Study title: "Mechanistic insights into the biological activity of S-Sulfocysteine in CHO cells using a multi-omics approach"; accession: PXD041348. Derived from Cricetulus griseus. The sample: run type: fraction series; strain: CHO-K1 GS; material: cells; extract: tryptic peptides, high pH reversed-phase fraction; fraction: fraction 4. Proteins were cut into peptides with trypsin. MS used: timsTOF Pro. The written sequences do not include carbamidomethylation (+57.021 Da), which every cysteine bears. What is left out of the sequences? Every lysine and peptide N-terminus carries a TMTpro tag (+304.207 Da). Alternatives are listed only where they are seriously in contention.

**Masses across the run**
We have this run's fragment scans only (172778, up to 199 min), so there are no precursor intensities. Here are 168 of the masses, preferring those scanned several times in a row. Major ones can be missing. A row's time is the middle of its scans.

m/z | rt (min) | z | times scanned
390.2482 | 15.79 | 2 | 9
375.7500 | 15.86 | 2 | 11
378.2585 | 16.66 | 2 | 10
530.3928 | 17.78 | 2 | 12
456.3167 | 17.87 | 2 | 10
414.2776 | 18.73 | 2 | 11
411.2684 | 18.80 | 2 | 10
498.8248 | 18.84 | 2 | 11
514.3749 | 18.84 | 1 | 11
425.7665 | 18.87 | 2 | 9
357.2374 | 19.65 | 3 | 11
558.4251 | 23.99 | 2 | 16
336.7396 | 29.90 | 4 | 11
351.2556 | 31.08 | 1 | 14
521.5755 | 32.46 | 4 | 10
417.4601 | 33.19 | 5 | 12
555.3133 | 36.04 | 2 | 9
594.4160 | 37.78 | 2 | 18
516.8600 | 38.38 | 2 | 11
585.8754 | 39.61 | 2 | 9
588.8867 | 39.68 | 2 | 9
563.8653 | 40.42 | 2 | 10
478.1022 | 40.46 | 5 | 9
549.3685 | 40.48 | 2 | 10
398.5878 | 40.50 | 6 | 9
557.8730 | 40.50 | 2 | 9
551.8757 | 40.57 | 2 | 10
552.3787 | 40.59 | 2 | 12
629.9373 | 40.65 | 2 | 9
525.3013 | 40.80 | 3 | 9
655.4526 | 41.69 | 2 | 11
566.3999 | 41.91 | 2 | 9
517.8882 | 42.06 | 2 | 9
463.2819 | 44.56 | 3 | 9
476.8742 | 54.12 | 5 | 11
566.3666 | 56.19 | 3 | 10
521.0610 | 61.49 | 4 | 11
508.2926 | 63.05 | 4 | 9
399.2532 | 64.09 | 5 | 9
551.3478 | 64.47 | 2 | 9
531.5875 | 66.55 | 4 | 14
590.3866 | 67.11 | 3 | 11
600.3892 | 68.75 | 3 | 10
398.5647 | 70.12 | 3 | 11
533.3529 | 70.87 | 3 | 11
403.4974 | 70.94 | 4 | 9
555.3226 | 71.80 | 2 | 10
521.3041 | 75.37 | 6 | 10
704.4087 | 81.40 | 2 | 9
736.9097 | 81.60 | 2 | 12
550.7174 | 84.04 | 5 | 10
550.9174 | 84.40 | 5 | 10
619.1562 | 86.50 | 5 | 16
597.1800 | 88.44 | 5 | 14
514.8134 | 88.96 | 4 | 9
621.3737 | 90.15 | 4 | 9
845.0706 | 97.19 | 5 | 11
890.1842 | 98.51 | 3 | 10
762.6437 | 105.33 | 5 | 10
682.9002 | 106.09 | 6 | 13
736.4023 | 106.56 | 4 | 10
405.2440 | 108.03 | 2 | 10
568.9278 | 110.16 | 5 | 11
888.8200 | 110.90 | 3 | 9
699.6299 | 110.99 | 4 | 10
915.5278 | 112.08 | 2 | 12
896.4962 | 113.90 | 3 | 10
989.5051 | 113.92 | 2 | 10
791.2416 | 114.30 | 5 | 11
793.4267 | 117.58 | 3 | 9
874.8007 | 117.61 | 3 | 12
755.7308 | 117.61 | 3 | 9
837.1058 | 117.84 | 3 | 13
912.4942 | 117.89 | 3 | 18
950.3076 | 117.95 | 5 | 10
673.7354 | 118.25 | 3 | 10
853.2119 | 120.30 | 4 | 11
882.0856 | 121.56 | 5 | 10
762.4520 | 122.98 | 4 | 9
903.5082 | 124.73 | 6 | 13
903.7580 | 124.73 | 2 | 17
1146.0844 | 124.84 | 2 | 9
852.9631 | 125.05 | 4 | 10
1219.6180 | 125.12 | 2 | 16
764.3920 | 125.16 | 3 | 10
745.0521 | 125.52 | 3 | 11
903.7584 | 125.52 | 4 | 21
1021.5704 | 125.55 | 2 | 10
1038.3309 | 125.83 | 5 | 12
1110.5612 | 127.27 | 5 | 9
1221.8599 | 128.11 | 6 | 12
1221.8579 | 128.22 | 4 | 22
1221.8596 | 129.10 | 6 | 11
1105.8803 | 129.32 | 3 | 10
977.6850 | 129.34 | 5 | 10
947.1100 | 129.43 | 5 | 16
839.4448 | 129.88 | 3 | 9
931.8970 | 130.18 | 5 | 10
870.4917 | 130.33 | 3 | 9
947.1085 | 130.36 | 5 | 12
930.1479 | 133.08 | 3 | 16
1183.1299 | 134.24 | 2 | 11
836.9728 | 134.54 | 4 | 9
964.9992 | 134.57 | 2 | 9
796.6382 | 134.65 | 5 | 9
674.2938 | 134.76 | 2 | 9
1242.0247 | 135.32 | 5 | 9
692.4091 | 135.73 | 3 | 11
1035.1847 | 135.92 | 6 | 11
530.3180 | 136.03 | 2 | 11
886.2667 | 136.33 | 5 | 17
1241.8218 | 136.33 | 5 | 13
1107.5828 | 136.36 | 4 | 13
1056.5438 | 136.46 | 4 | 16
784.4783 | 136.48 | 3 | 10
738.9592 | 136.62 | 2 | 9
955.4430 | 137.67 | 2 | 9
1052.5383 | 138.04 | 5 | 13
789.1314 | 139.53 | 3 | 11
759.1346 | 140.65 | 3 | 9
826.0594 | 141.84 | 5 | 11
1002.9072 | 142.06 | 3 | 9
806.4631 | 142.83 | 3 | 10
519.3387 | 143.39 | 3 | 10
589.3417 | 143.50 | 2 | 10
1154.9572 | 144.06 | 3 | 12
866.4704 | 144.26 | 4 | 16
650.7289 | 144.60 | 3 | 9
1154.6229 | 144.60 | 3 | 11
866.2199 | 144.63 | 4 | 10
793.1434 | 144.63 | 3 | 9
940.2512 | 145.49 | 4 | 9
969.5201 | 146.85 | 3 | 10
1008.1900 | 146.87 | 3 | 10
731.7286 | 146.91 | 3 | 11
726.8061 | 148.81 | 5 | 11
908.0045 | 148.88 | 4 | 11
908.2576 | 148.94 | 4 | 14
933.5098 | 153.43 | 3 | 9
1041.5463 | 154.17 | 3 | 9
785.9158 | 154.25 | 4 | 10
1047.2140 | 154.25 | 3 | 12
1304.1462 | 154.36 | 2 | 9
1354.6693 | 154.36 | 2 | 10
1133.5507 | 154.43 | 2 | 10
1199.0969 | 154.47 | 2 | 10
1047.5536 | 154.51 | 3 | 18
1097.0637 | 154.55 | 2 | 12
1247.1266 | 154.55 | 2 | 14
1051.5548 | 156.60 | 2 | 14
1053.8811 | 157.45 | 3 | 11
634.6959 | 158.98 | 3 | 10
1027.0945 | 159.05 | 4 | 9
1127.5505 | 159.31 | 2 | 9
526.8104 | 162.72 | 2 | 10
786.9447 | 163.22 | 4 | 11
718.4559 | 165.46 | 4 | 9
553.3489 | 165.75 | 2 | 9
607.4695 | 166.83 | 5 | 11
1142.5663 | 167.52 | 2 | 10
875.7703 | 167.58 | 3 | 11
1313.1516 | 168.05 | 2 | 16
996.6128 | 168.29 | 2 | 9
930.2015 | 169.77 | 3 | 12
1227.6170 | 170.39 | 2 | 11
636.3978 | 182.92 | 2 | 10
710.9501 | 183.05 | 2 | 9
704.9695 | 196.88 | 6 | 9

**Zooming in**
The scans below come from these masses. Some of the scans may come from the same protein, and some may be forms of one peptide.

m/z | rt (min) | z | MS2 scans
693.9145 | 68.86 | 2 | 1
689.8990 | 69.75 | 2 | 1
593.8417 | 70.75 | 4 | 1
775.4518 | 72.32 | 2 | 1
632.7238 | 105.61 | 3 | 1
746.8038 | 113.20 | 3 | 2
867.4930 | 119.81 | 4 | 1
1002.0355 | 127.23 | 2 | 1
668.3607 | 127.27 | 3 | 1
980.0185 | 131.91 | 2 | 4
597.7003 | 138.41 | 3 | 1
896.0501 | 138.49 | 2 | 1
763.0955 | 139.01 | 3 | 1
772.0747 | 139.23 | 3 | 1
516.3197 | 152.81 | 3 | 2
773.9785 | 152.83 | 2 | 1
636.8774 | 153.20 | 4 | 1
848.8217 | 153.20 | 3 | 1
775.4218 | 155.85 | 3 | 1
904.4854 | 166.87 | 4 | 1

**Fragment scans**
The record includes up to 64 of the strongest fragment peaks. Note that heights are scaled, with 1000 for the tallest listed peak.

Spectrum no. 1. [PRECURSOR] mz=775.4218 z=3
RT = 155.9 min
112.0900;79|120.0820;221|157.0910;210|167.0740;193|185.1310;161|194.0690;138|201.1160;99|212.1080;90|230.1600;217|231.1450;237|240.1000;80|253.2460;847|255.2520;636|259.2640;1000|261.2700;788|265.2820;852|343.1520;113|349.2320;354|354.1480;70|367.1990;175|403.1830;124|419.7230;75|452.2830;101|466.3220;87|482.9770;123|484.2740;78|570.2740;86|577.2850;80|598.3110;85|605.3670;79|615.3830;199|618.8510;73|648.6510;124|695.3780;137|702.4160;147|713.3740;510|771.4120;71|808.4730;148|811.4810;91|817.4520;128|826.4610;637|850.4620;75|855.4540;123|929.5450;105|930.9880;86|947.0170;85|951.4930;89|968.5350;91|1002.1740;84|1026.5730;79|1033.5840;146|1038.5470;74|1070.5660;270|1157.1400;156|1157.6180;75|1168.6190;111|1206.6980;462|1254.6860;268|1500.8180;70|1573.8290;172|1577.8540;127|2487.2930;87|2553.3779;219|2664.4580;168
Top candidate: FSSSLPFPNNLNSVLVER - 90%
Ion assignments:
826.46 → b5
713.37 → b4
1070.57 → b7
1254.69 → y11
120.08 → Imm-F
615.38 → y5
702.42 → y6
695.38 → b4-18
929.55 → y8
452.28 → b1
1026.57 → y9-17
1157.62 → y10

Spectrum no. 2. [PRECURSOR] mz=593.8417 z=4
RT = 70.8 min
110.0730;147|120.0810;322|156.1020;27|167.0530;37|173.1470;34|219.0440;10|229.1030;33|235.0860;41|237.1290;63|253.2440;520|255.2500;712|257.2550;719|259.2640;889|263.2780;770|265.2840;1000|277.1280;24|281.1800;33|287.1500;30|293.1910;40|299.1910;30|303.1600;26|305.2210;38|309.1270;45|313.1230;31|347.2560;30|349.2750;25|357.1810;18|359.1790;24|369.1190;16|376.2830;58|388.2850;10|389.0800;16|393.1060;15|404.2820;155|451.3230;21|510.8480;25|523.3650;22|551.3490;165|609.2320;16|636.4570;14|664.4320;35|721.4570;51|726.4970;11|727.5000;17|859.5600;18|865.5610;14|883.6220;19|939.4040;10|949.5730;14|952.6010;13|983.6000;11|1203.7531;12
Top candidate: VFLGNSDNNSHKK - 99%
Ion assignments:
120.08 → Imm-F
551.35 → b2
404.28 → b1
110.07 → Imm-H
376.28 → a1
721.46 → b4
664.43 → b3
510.85 → y3^2
523.37 → a2
451.32 → y1
883.62 → y2
1203.75 → y5-18

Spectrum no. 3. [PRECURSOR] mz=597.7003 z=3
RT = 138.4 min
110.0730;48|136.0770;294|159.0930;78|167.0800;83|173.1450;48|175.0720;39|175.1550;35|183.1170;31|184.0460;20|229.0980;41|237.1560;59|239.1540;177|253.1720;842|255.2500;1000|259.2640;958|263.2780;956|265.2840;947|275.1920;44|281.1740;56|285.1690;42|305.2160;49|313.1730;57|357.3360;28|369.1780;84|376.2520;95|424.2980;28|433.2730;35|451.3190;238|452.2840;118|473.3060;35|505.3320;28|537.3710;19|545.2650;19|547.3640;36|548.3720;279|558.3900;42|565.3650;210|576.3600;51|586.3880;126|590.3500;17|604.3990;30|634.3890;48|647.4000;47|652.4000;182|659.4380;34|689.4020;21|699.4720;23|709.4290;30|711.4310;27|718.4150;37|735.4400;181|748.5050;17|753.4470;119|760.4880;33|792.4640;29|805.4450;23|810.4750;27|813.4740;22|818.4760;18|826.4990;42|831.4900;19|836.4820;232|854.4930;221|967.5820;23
Top candidate: FLSTTIIYPK - 99%
Ion assignments:
136.08 → Imm-Y
548.37 → y2
451.32 → y1
836.48 → b5-18
854.49 → b5
565.37 → b2
652.40 → b3
735.44 → b4-18
753.45 → b4
452.28 → b1
305.22 → whole tag
634.39 → b3-18
826.50 → a5
711.43 → y3
967.58 → b6
537.37 → a2

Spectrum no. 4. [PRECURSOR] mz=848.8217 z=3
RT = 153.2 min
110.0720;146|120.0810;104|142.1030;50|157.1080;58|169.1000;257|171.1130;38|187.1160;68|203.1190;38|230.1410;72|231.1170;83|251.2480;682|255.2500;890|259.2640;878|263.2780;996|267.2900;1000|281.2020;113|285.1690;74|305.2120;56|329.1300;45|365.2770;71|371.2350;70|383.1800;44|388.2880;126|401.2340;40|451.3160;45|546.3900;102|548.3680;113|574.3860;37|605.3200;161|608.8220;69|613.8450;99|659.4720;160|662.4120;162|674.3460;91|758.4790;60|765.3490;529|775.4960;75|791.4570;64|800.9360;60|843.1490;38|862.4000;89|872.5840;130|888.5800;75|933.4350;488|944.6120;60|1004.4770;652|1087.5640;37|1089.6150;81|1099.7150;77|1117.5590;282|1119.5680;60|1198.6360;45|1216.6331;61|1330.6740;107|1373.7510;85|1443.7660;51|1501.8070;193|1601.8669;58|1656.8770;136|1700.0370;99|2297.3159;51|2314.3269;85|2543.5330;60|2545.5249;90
Top candidate: EFPLLGQHFQVPISVPK - 90%
Ion assignments:
1501.81 → b10
605.32 → b8-17^2
110.07 → Imm-H
548.37 → y2
120.08 → Imm-F
613.85 → b8^2
1373.75 → b9
1089.62 → b7
791.46 → b4
800.94 → b11^2
944.61 → y6
305.21 → whole tag
451.32 → y1
843.15 → p-17^3

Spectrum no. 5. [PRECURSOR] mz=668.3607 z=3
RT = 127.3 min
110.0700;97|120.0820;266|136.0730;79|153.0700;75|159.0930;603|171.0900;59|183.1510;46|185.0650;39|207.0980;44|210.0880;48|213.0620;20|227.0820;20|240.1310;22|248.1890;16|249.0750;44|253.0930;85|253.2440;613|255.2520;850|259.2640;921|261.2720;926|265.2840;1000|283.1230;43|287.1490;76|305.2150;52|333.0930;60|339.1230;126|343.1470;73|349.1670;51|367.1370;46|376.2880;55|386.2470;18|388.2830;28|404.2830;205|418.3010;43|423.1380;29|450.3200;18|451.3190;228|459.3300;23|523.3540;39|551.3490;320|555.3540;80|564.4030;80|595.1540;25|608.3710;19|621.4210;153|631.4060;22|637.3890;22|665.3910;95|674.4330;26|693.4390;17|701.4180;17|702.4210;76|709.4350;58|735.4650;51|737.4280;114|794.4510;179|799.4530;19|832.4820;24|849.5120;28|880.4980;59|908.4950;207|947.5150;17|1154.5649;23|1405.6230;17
Top candidate: VFWGNMDNNGLK - 99%
Ion assignments:
159.09 → Imm-W
551.35 → b2
120.08 → Imm-F
451.32 → y1
908.50 → b5
404.28 → b1
794.45 → b4
621.42 → y3
737.43 → b3
564.40 → y2
880.50 → a5
709.44 → a3
376.29 → a1
305.22 → whole tag
735.47 → y4
523.35 → a2
849.51 → y5
832.48 → y5-17
1154.56 → b7
947.52 → y6-17

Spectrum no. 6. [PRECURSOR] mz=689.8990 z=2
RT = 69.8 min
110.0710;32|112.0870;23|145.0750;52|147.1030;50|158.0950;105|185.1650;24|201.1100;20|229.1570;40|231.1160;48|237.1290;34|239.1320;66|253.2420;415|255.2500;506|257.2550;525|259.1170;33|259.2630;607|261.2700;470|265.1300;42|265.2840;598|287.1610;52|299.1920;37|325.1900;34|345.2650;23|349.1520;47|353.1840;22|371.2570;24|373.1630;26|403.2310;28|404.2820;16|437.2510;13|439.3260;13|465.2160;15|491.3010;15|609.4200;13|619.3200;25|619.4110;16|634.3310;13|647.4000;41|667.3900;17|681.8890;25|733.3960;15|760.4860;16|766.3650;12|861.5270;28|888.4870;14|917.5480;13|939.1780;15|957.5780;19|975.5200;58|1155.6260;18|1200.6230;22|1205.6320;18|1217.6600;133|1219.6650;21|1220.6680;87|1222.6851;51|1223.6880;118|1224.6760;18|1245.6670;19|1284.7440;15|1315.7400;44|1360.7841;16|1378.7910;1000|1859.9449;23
Top candidate: VSGVITQGASR - 90%
Ion assignments:
1378.79 → p
975.52 → y10
647.40 → b4
861.53 → b6
619.32 → y6
112.09 → Imm-R-17
760.49 → b5
404.28 → b1
619.41 → a4
888.49 → y9

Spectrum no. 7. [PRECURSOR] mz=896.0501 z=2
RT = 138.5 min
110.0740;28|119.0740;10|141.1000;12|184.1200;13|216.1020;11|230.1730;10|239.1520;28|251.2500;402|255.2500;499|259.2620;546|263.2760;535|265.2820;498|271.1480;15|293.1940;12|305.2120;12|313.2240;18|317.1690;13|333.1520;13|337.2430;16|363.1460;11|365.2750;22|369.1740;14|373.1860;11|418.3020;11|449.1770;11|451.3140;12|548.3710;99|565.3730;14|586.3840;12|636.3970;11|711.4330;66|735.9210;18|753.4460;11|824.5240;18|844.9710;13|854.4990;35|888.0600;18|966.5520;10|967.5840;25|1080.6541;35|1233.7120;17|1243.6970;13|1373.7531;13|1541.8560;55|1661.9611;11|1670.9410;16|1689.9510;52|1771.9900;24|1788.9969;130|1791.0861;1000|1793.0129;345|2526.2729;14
The same neutral mass as scan 3, at another charge and at about the same time. Recurring here: scan 3's b2, b4, b5, b6, y1, y2 and y3.
Top candidate: FLSTTIIYPK - 90%
Ion assignments:
1791.09 → p
548.37 → y2
711.43 → y3
1080.65 → b7
854.50 → b5
967.58 → b6
824.52 → y4
565.37 → b2
451.31 → y1
305.21 → whole tag
753.45 → b4

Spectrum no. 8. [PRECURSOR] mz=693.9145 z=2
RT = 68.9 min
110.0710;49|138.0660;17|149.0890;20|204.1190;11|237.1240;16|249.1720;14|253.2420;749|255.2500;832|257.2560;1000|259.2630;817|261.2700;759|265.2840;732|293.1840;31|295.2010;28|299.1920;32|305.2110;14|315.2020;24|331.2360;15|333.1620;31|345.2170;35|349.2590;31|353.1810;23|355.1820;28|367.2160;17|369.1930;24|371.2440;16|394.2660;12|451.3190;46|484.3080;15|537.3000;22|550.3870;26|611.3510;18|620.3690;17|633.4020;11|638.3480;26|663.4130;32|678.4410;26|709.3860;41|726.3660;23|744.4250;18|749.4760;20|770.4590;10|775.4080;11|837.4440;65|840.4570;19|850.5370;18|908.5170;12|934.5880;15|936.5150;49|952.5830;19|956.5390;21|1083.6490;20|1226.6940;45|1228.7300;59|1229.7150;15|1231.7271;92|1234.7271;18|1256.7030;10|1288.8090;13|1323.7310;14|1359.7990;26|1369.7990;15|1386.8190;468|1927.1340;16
Top candidate: MTTAQVK - 90%
Ion assignments:
1386.82 → p
837.44 → b5
936.52 → b6
451.32 → y1
709.39 → b4
678.44 → y3
550.39 → y2
638.35 → b3
537.30 → b2
749.48 → y4
850.54 → y5
305.21 → whole tag
908.52 → a6

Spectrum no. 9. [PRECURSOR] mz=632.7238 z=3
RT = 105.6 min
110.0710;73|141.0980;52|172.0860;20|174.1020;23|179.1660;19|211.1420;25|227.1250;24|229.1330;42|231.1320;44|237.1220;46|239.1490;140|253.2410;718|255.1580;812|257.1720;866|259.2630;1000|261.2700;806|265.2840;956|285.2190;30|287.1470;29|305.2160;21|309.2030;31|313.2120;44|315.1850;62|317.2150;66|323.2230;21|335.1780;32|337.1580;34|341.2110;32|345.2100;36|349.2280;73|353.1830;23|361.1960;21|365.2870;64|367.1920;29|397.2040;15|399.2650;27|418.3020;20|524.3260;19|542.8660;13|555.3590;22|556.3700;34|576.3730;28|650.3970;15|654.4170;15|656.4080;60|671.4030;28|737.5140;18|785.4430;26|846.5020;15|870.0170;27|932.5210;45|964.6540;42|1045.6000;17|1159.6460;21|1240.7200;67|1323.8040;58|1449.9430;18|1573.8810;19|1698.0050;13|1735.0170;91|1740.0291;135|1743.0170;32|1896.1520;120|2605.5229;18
Top candidate: KNIFETPIVAR - 90%
Ion assignments:
1896.15 → p
656.41 → y6
1323.80 → b6-18
932.52 → y8
964.65 → b3
229.13 → y2-17
671.40 → b6^2
785.44 → y7
555.36 → y5
1159.65 → y10
305.22 → whole tag
737.51 → b1
1045.60 → y9

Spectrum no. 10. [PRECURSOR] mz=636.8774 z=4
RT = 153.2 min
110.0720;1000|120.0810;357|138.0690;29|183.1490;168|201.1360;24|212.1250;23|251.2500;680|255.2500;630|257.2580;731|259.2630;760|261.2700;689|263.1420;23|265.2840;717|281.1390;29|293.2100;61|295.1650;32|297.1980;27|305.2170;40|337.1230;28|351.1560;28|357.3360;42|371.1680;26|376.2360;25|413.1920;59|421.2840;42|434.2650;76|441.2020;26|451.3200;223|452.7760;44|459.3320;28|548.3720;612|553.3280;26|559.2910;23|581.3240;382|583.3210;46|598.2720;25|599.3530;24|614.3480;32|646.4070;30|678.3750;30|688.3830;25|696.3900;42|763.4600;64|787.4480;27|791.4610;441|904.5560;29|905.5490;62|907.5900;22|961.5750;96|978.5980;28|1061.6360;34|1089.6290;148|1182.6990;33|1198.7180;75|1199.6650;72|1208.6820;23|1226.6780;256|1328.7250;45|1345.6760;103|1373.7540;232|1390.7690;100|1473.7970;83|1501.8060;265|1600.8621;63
The same neutral mass as scan 4, at another charge and at about the same time. Shared peaks include that scan's b4, b7, b9, b10, y1 and y2.
Top candidate: EFPLLGQHFQVPISVPK - 99%
Ion assignments:
110.07 → Imm-H
548.37 → y2
791.46 → b4
581.32 → b2
120.08 → Imm-F
1501.81 → b10
1226.68 → b8
1373.75 → b9
451.32 → y1
1089.63 → b7
961.58 → b6
434.27 → b1
1600.86 → b11
413.19 → internal QHF
1061.64 → a7
678.38 → b3
904.56 → b5
553.33 → a2
1208.68 → b8-18

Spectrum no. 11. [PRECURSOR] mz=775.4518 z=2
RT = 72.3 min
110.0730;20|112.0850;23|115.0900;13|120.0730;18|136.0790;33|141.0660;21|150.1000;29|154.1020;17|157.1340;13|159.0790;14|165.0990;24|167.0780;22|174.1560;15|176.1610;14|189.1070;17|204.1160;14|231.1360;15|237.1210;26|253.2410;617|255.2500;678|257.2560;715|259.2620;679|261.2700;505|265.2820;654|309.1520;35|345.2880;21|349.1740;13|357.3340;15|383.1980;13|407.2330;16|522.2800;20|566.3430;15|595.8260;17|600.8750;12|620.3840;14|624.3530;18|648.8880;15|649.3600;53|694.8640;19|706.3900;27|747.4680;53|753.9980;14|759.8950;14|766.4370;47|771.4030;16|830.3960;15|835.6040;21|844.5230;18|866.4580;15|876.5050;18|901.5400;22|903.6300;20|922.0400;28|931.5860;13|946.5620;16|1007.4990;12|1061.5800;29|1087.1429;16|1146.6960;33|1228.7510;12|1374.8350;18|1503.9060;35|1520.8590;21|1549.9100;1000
Top candidate: IACGPPQAK - 90%
Ion assignments:
1549.91 → p
649.36 → b3
747.47 → y4
766.44 → p-18^2
1061.58 → y7
706.39 → b4
901.54 → y6
844.52 → y5

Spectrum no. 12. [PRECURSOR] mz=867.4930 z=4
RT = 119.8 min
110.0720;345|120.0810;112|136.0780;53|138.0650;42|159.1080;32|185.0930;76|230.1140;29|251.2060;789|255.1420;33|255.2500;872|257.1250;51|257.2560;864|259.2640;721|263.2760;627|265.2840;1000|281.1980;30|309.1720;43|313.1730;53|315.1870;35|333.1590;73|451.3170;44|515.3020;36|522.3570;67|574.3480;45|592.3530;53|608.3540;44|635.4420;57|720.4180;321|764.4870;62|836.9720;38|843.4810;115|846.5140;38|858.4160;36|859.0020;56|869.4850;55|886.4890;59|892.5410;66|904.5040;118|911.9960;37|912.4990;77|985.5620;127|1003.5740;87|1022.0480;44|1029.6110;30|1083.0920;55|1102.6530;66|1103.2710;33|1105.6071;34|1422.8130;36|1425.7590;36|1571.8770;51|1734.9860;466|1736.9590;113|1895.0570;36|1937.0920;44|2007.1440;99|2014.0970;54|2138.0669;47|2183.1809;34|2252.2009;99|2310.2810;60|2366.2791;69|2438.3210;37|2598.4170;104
Top candidate: SLSQPSVVLSGTAIHNFPAVQHQELAK - 99%
Ion assignments:
110.07 → Imm-H
720.42 → b4
985.56 → b7-18
904.50 → b6
843.48 → y12^2
120.08 → Imm-F
2252.20 → y18
1003.57 → b7
912.50 → y13^2 iso1
522.36 → y2
892.54 → y5
1102.65 → b8
764.49 → y4
2310.28 → b20
886.49 → b6-18
635.44 → y3
1083.09 → y17^2
592.35 → b3
1571.88 → y11
574.35 → b3-18
1022.05 → b17^2
451.32 → y1
912.00 → y13^2
2438.32 → b21
515.30 → y6^2
1029.61 → y6
230.11 → internal GTA

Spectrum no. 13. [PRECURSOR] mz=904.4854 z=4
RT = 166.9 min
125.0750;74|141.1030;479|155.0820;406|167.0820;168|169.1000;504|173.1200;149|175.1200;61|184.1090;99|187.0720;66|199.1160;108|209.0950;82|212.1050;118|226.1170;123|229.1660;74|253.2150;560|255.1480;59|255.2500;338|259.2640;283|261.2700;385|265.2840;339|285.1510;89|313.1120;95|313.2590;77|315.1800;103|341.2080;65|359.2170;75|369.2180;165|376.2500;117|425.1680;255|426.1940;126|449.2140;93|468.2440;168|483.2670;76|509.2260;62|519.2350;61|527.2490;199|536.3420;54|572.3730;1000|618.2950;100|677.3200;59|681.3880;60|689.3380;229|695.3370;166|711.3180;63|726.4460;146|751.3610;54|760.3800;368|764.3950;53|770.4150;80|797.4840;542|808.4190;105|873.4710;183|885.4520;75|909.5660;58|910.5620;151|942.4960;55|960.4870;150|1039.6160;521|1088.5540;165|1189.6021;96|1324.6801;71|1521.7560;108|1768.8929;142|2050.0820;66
Top candidate: APVPGALEPDAAATPAIPNPASLTQSLAAVCSPR - 99%
Ion assignments:
572.37 → b3
797.48 → b6
1039.62 → b8
760.38 → y7
689.34 → y6
527.25 → internal PDAAAT
873.47 → y8
468.24 → internal PGALE
1088.55 → y10
910.56 → b7
960.49 → y9
726.45 → b5
1768.89 → y17
226.12 → internal PGA
376.25 → b1
618.30 → y5
1189.60 → y11
770.42 → y15-18^2
2050.08 → y20
519.24 → y4
175.12 → y1
255.15 → y2-17
942.50 → y9-18

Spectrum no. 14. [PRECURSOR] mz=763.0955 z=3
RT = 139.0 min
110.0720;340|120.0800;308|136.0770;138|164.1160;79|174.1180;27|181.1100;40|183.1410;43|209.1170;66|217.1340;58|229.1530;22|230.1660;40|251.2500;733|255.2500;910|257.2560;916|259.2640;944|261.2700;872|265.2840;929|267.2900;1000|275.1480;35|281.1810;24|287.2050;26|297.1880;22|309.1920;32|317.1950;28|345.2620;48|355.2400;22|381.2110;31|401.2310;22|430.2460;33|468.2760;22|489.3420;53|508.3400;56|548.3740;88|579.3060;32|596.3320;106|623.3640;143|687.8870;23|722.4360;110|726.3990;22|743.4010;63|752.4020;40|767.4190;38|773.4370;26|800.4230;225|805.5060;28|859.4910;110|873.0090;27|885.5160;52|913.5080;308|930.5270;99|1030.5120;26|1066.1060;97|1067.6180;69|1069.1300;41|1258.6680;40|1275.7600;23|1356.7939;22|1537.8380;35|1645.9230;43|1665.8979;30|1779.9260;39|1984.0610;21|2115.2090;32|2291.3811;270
Top candidate: YGAFGLPFTVAHVDGK - 99%
Ion assignments:
110.07 → Imm-H
120.08 → Imm-F
913.51 → b6
800.42 → b5
623.36 → y3
136.08 → Imm-Y
859.49 → y5
722.44 → y4
596.33 → b3
930.53 → y6
743.40 → b4
508.34 → y2
885.52 → a6
1258.67 → b9
1779.93 → b14
430.25 → y5^2
687.89 → y10^2
468.28 → b1

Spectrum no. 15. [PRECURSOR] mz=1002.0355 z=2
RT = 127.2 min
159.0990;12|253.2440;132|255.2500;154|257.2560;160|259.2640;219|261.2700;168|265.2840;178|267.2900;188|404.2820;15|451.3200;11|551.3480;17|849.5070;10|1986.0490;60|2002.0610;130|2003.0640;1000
The same neutral mass as scan 5, at another charge and at about the same time. Shared peaks include that scan's b1, b2, y1 and y5.
Top candidate: VFWGNMDNNGLK - 90%
Ion assignments:
2003.06 → p
551.35 → b2
404.28 → b1
451.32 → y1
849.51 → y5

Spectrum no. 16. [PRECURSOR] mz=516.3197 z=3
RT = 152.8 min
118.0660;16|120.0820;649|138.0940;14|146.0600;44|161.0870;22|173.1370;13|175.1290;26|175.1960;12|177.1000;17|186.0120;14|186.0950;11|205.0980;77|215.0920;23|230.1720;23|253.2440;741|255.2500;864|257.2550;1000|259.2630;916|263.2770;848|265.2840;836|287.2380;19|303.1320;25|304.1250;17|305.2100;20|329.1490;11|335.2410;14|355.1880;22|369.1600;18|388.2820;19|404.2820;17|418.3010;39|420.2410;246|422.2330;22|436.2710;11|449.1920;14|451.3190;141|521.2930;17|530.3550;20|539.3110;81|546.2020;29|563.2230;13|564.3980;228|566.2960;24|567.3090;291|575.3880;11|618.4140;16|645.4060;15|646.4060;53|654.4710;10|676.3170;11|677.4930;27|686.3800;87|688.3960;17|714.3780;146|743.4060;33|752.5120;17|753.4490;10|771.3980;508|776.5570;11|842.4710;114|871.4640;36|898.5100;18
Top candidate: DFFGVILK - 99%
Ion assignments:
120.08 → Imm-F
771.40 → b4
567.31 → b2
420.24 → b1
564.40 → y2
714.38 → b3
451.32 → y1
686.38 → a3
539.31 → a2
743.41 → a4
677.49 → y3
776.56 → y4

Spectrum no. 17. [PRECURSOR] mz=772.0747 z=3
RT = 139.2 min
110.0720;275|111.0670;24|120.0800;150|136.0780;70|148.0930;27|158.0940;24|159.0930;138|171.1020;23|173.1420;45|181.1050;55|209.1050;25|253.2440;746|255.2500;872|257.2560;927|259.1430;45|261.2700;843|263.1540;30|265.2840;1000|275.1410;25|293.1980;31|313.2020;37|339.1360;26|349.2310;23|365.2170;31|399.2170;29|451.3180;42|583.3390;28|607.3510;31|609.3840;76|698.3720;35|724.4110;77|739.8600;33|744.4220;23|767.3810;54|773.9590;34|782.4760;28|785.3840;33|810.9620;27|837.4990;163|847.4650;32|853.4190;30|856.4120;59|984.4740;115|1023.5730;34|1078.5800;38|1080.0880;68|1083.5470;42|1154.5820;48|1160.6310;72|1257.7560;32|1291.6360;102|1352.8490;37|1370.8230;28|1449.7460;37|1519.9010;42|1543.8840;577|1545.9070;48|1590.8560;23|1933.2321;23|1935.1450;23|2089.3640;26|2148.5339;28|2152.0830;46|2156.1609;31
Top candidate: FMDSAQVAHWLDGTK - 99%
Ion assignments:
110.07 → Imm-H
837.50 → y5
120.08 → Imm-F
159.09 → Imm-W
984.47 → b6
1291.64 → b9
724.41 → y4
609.38 → y3
1160.63 → y7
856.41 → b5
767.38 → b4-18
1154.58 → b8
451.32 → y1
1083.55 → b7
1023.57 → y6
785.38 → b4
853.42 → b12^2

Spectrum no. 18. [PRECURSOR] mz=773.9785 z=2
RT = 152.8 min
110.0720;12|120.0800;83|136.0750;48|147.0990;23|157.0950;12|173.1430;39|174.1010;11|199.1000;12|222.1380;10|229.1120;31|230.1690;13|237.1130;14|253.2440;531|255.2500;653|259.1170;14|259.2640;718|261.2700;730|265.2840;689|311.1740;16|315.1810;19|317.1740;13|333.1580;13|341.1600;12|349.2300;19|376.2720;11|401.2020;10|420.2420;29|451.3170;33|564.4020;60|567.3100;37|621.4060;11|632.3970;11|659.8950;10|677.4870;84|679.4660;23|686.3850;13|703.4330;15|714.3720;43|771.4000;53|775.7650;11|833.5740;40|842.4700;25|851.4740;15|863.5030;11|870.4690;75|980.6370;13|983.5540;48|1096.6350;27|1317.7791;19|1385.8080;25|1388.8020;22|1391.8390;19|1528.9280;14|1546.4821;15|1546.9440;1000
Same neutral mass as scan 16, in a different charge state and at about the same time. The peaks in common include scan 16's b1, b2, b3, b4, y1, y2 and y3.
Top candidate: DFFGVILK - 90%
Ion assignments:
1546.94 → p
677.49 → y3
120.08 → Imm-F
870.47 → b5
564.40 → y2
771.40 → b4
983.55 → b6
714.37 → b3
833.57 → y5
567.31 → b2
451.32 → y1
420.24 → b1
1096.64 → b7
842.47 → a5
980.64 → y6
686.39 → a3

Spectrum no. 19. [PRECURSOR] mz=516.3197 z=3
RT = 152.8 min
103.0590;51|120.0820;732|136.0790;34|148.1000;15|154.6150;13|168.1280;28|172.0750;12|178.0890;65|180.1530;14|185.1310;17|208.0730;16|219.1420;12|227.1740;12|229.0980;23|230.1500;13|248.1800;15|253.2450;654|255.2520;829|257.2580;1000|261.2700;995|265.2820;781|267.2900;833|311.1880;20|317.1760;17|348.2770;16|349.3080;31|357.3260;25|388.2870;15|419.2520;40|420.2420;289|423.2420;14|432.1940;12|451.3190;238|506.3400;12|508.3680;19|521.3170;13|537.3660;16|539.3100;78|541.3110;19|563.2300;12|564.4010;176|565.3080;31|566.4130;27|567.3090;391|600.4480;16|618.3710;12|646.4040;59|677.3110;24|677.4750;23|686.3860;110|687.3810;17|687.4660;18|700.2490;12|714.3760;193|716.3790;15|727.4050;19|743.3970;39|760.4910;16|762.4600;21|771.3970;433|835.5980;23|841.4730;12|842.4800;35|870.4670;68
The same precursor as scan 16 and at about the same time. Recurring here: that scan's b1, b2, b3, b4, y1 and y2.
Top candidate: DFFGVILK - 99%
Ion assignments:
120.08 → Imm-F
771.40 → b4
567.31 → b2
420.24 → b1
451.32 → y1
714.38 → b3
564.40 → y2
686.39 → a3
539.31 → a2
870.47 → b5

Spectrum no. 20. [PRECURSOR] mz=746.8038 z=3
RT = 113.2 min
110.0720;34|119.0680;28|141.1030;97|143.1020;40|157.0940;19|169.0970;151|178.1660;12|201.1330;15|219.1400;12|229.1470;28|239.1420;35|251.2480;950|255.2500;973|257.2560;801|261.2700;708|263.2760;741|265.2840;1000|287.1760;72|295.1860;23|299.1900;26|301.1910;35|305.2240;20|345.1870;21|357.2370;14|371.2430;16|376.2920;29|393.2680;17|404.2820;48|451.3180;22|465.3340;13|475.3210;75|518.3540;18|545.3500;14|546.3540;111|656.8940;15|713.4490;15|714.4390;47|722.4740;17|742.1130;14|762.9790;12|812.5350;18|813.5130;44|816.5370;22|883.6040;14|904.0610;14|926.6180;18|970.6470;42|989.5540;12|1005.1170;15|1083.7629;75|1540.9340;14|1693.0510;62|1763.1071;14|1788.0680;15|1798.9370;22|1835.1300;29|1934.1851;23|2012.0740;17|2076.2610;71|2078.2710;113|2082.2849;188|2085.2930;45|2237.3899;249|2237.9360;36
Top candidate: VAAPAVLNDISKK - 90%
Ion assignments:
546.35 → b3
475.32 → b2
1693.05 → y10
404.28 → b1
714.44 → b5
813.51 → b6
970.65 → y3
1835.13 → y12
376.29 → a1
451.32 → y1
518.35 → a3
713.45 → y7^2
1788.07 → b12
762.98 → y8^2

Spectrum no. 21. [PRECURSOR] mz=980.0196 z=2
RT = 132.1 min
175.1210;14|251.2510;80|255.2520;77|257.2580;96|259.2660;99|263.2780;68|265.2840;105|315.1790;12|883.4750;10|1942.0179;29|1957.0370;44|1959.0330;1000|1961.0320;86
Top candidate: VNMFSPSLEAQYIR - 60% or something unlisted - 40%
Ion assignments:
1959.03 → p
175.12 → y1
883.48 → b5

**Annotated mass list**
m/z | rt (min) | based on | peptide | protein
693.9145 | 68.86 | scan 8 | MTTAQVK | Gstk1
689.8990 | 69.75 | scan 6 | VSGVITQGASR | Mfge8
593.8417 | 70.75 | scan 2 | VFLGNSDNNSHKK | Mfge8
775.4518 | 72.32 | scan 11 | IACGPPQAK | Prrc2c
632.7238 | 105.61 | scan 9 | KNIFETPIVAR | Mfge8
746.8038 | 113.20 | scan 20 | VAAPAVLNDISKK | Prrc2c
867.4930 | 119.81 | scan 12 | SLSQPSVVLSGTAIHNFPAVQHQELAK | Prrc2c
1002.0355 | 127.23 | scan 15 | VFWGNMDNNGLK | Mfge8
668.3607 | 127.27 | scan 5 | VFWGNMDNNGLK | Mfge8
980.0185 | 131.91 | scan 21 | VNMFSPSLEAQYIR (uncertain) | Mfge8, if the peptide is right
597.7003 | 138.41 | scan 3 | FLSTTIIYPK | Rflnb
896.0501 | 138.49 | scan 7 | FLSTTIIYPK | Rflnb
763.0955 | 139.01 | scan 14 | YGAFGLPFTVAHVDGK | Gstk1
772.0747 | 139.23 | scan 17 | FMDSAQVAHWLDGTK | Epb41l5
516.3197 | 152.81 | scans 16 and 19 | DFFGVILK | Gstk1
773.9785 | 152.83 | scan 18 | DFFGVILK | Gstk1
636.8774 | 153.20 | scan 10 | EFPLLGQHFQVPISVPK | Gstk1
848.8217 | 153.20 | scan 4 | EFPLLGQHFQVPISVPK | Gstk1
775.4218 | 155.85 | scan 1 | FSSSLPFPNNLNSVLVER | Ikbkb
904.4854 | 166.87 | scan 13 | APVPGALEPDAAATPAIPNPASLTQSLAAVCSPR | Rflnb

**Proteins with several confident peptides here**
- Scans 2, 5, 6, 9 and 15: 4 peptides of Lactadherin isoform X5 (Mfge8, A0A9J7JJT4). These scans cover residues 242-252, 286-297 and 446-468 of its 490 residues. Scan 21 may belong here too.
- Scans 3, 7 and 13: 2 peptides of Refilin-B isoform X2 (Rflnb, A0A3L7GM50). These scans cover residues 53-86 and 165-174 of its 216 residues.
- Scans 4, 8, 10, 14, 16, 18 and 19: 4 peptides of Glutathione S-transferase kappa (Gstk1, A0A8C2L9Y4). These scans cover residues 69-93, 159-165 and 178-193 of its 226 residues.
- Scans 11, 12 and 20: 3 peptides of Protein PRRC2C isoform X2 (Prrc2c, A0A9J7JSD1). These scans cover residues 222-230, 1966-1978 and 2447-2473 of its 2870 residues.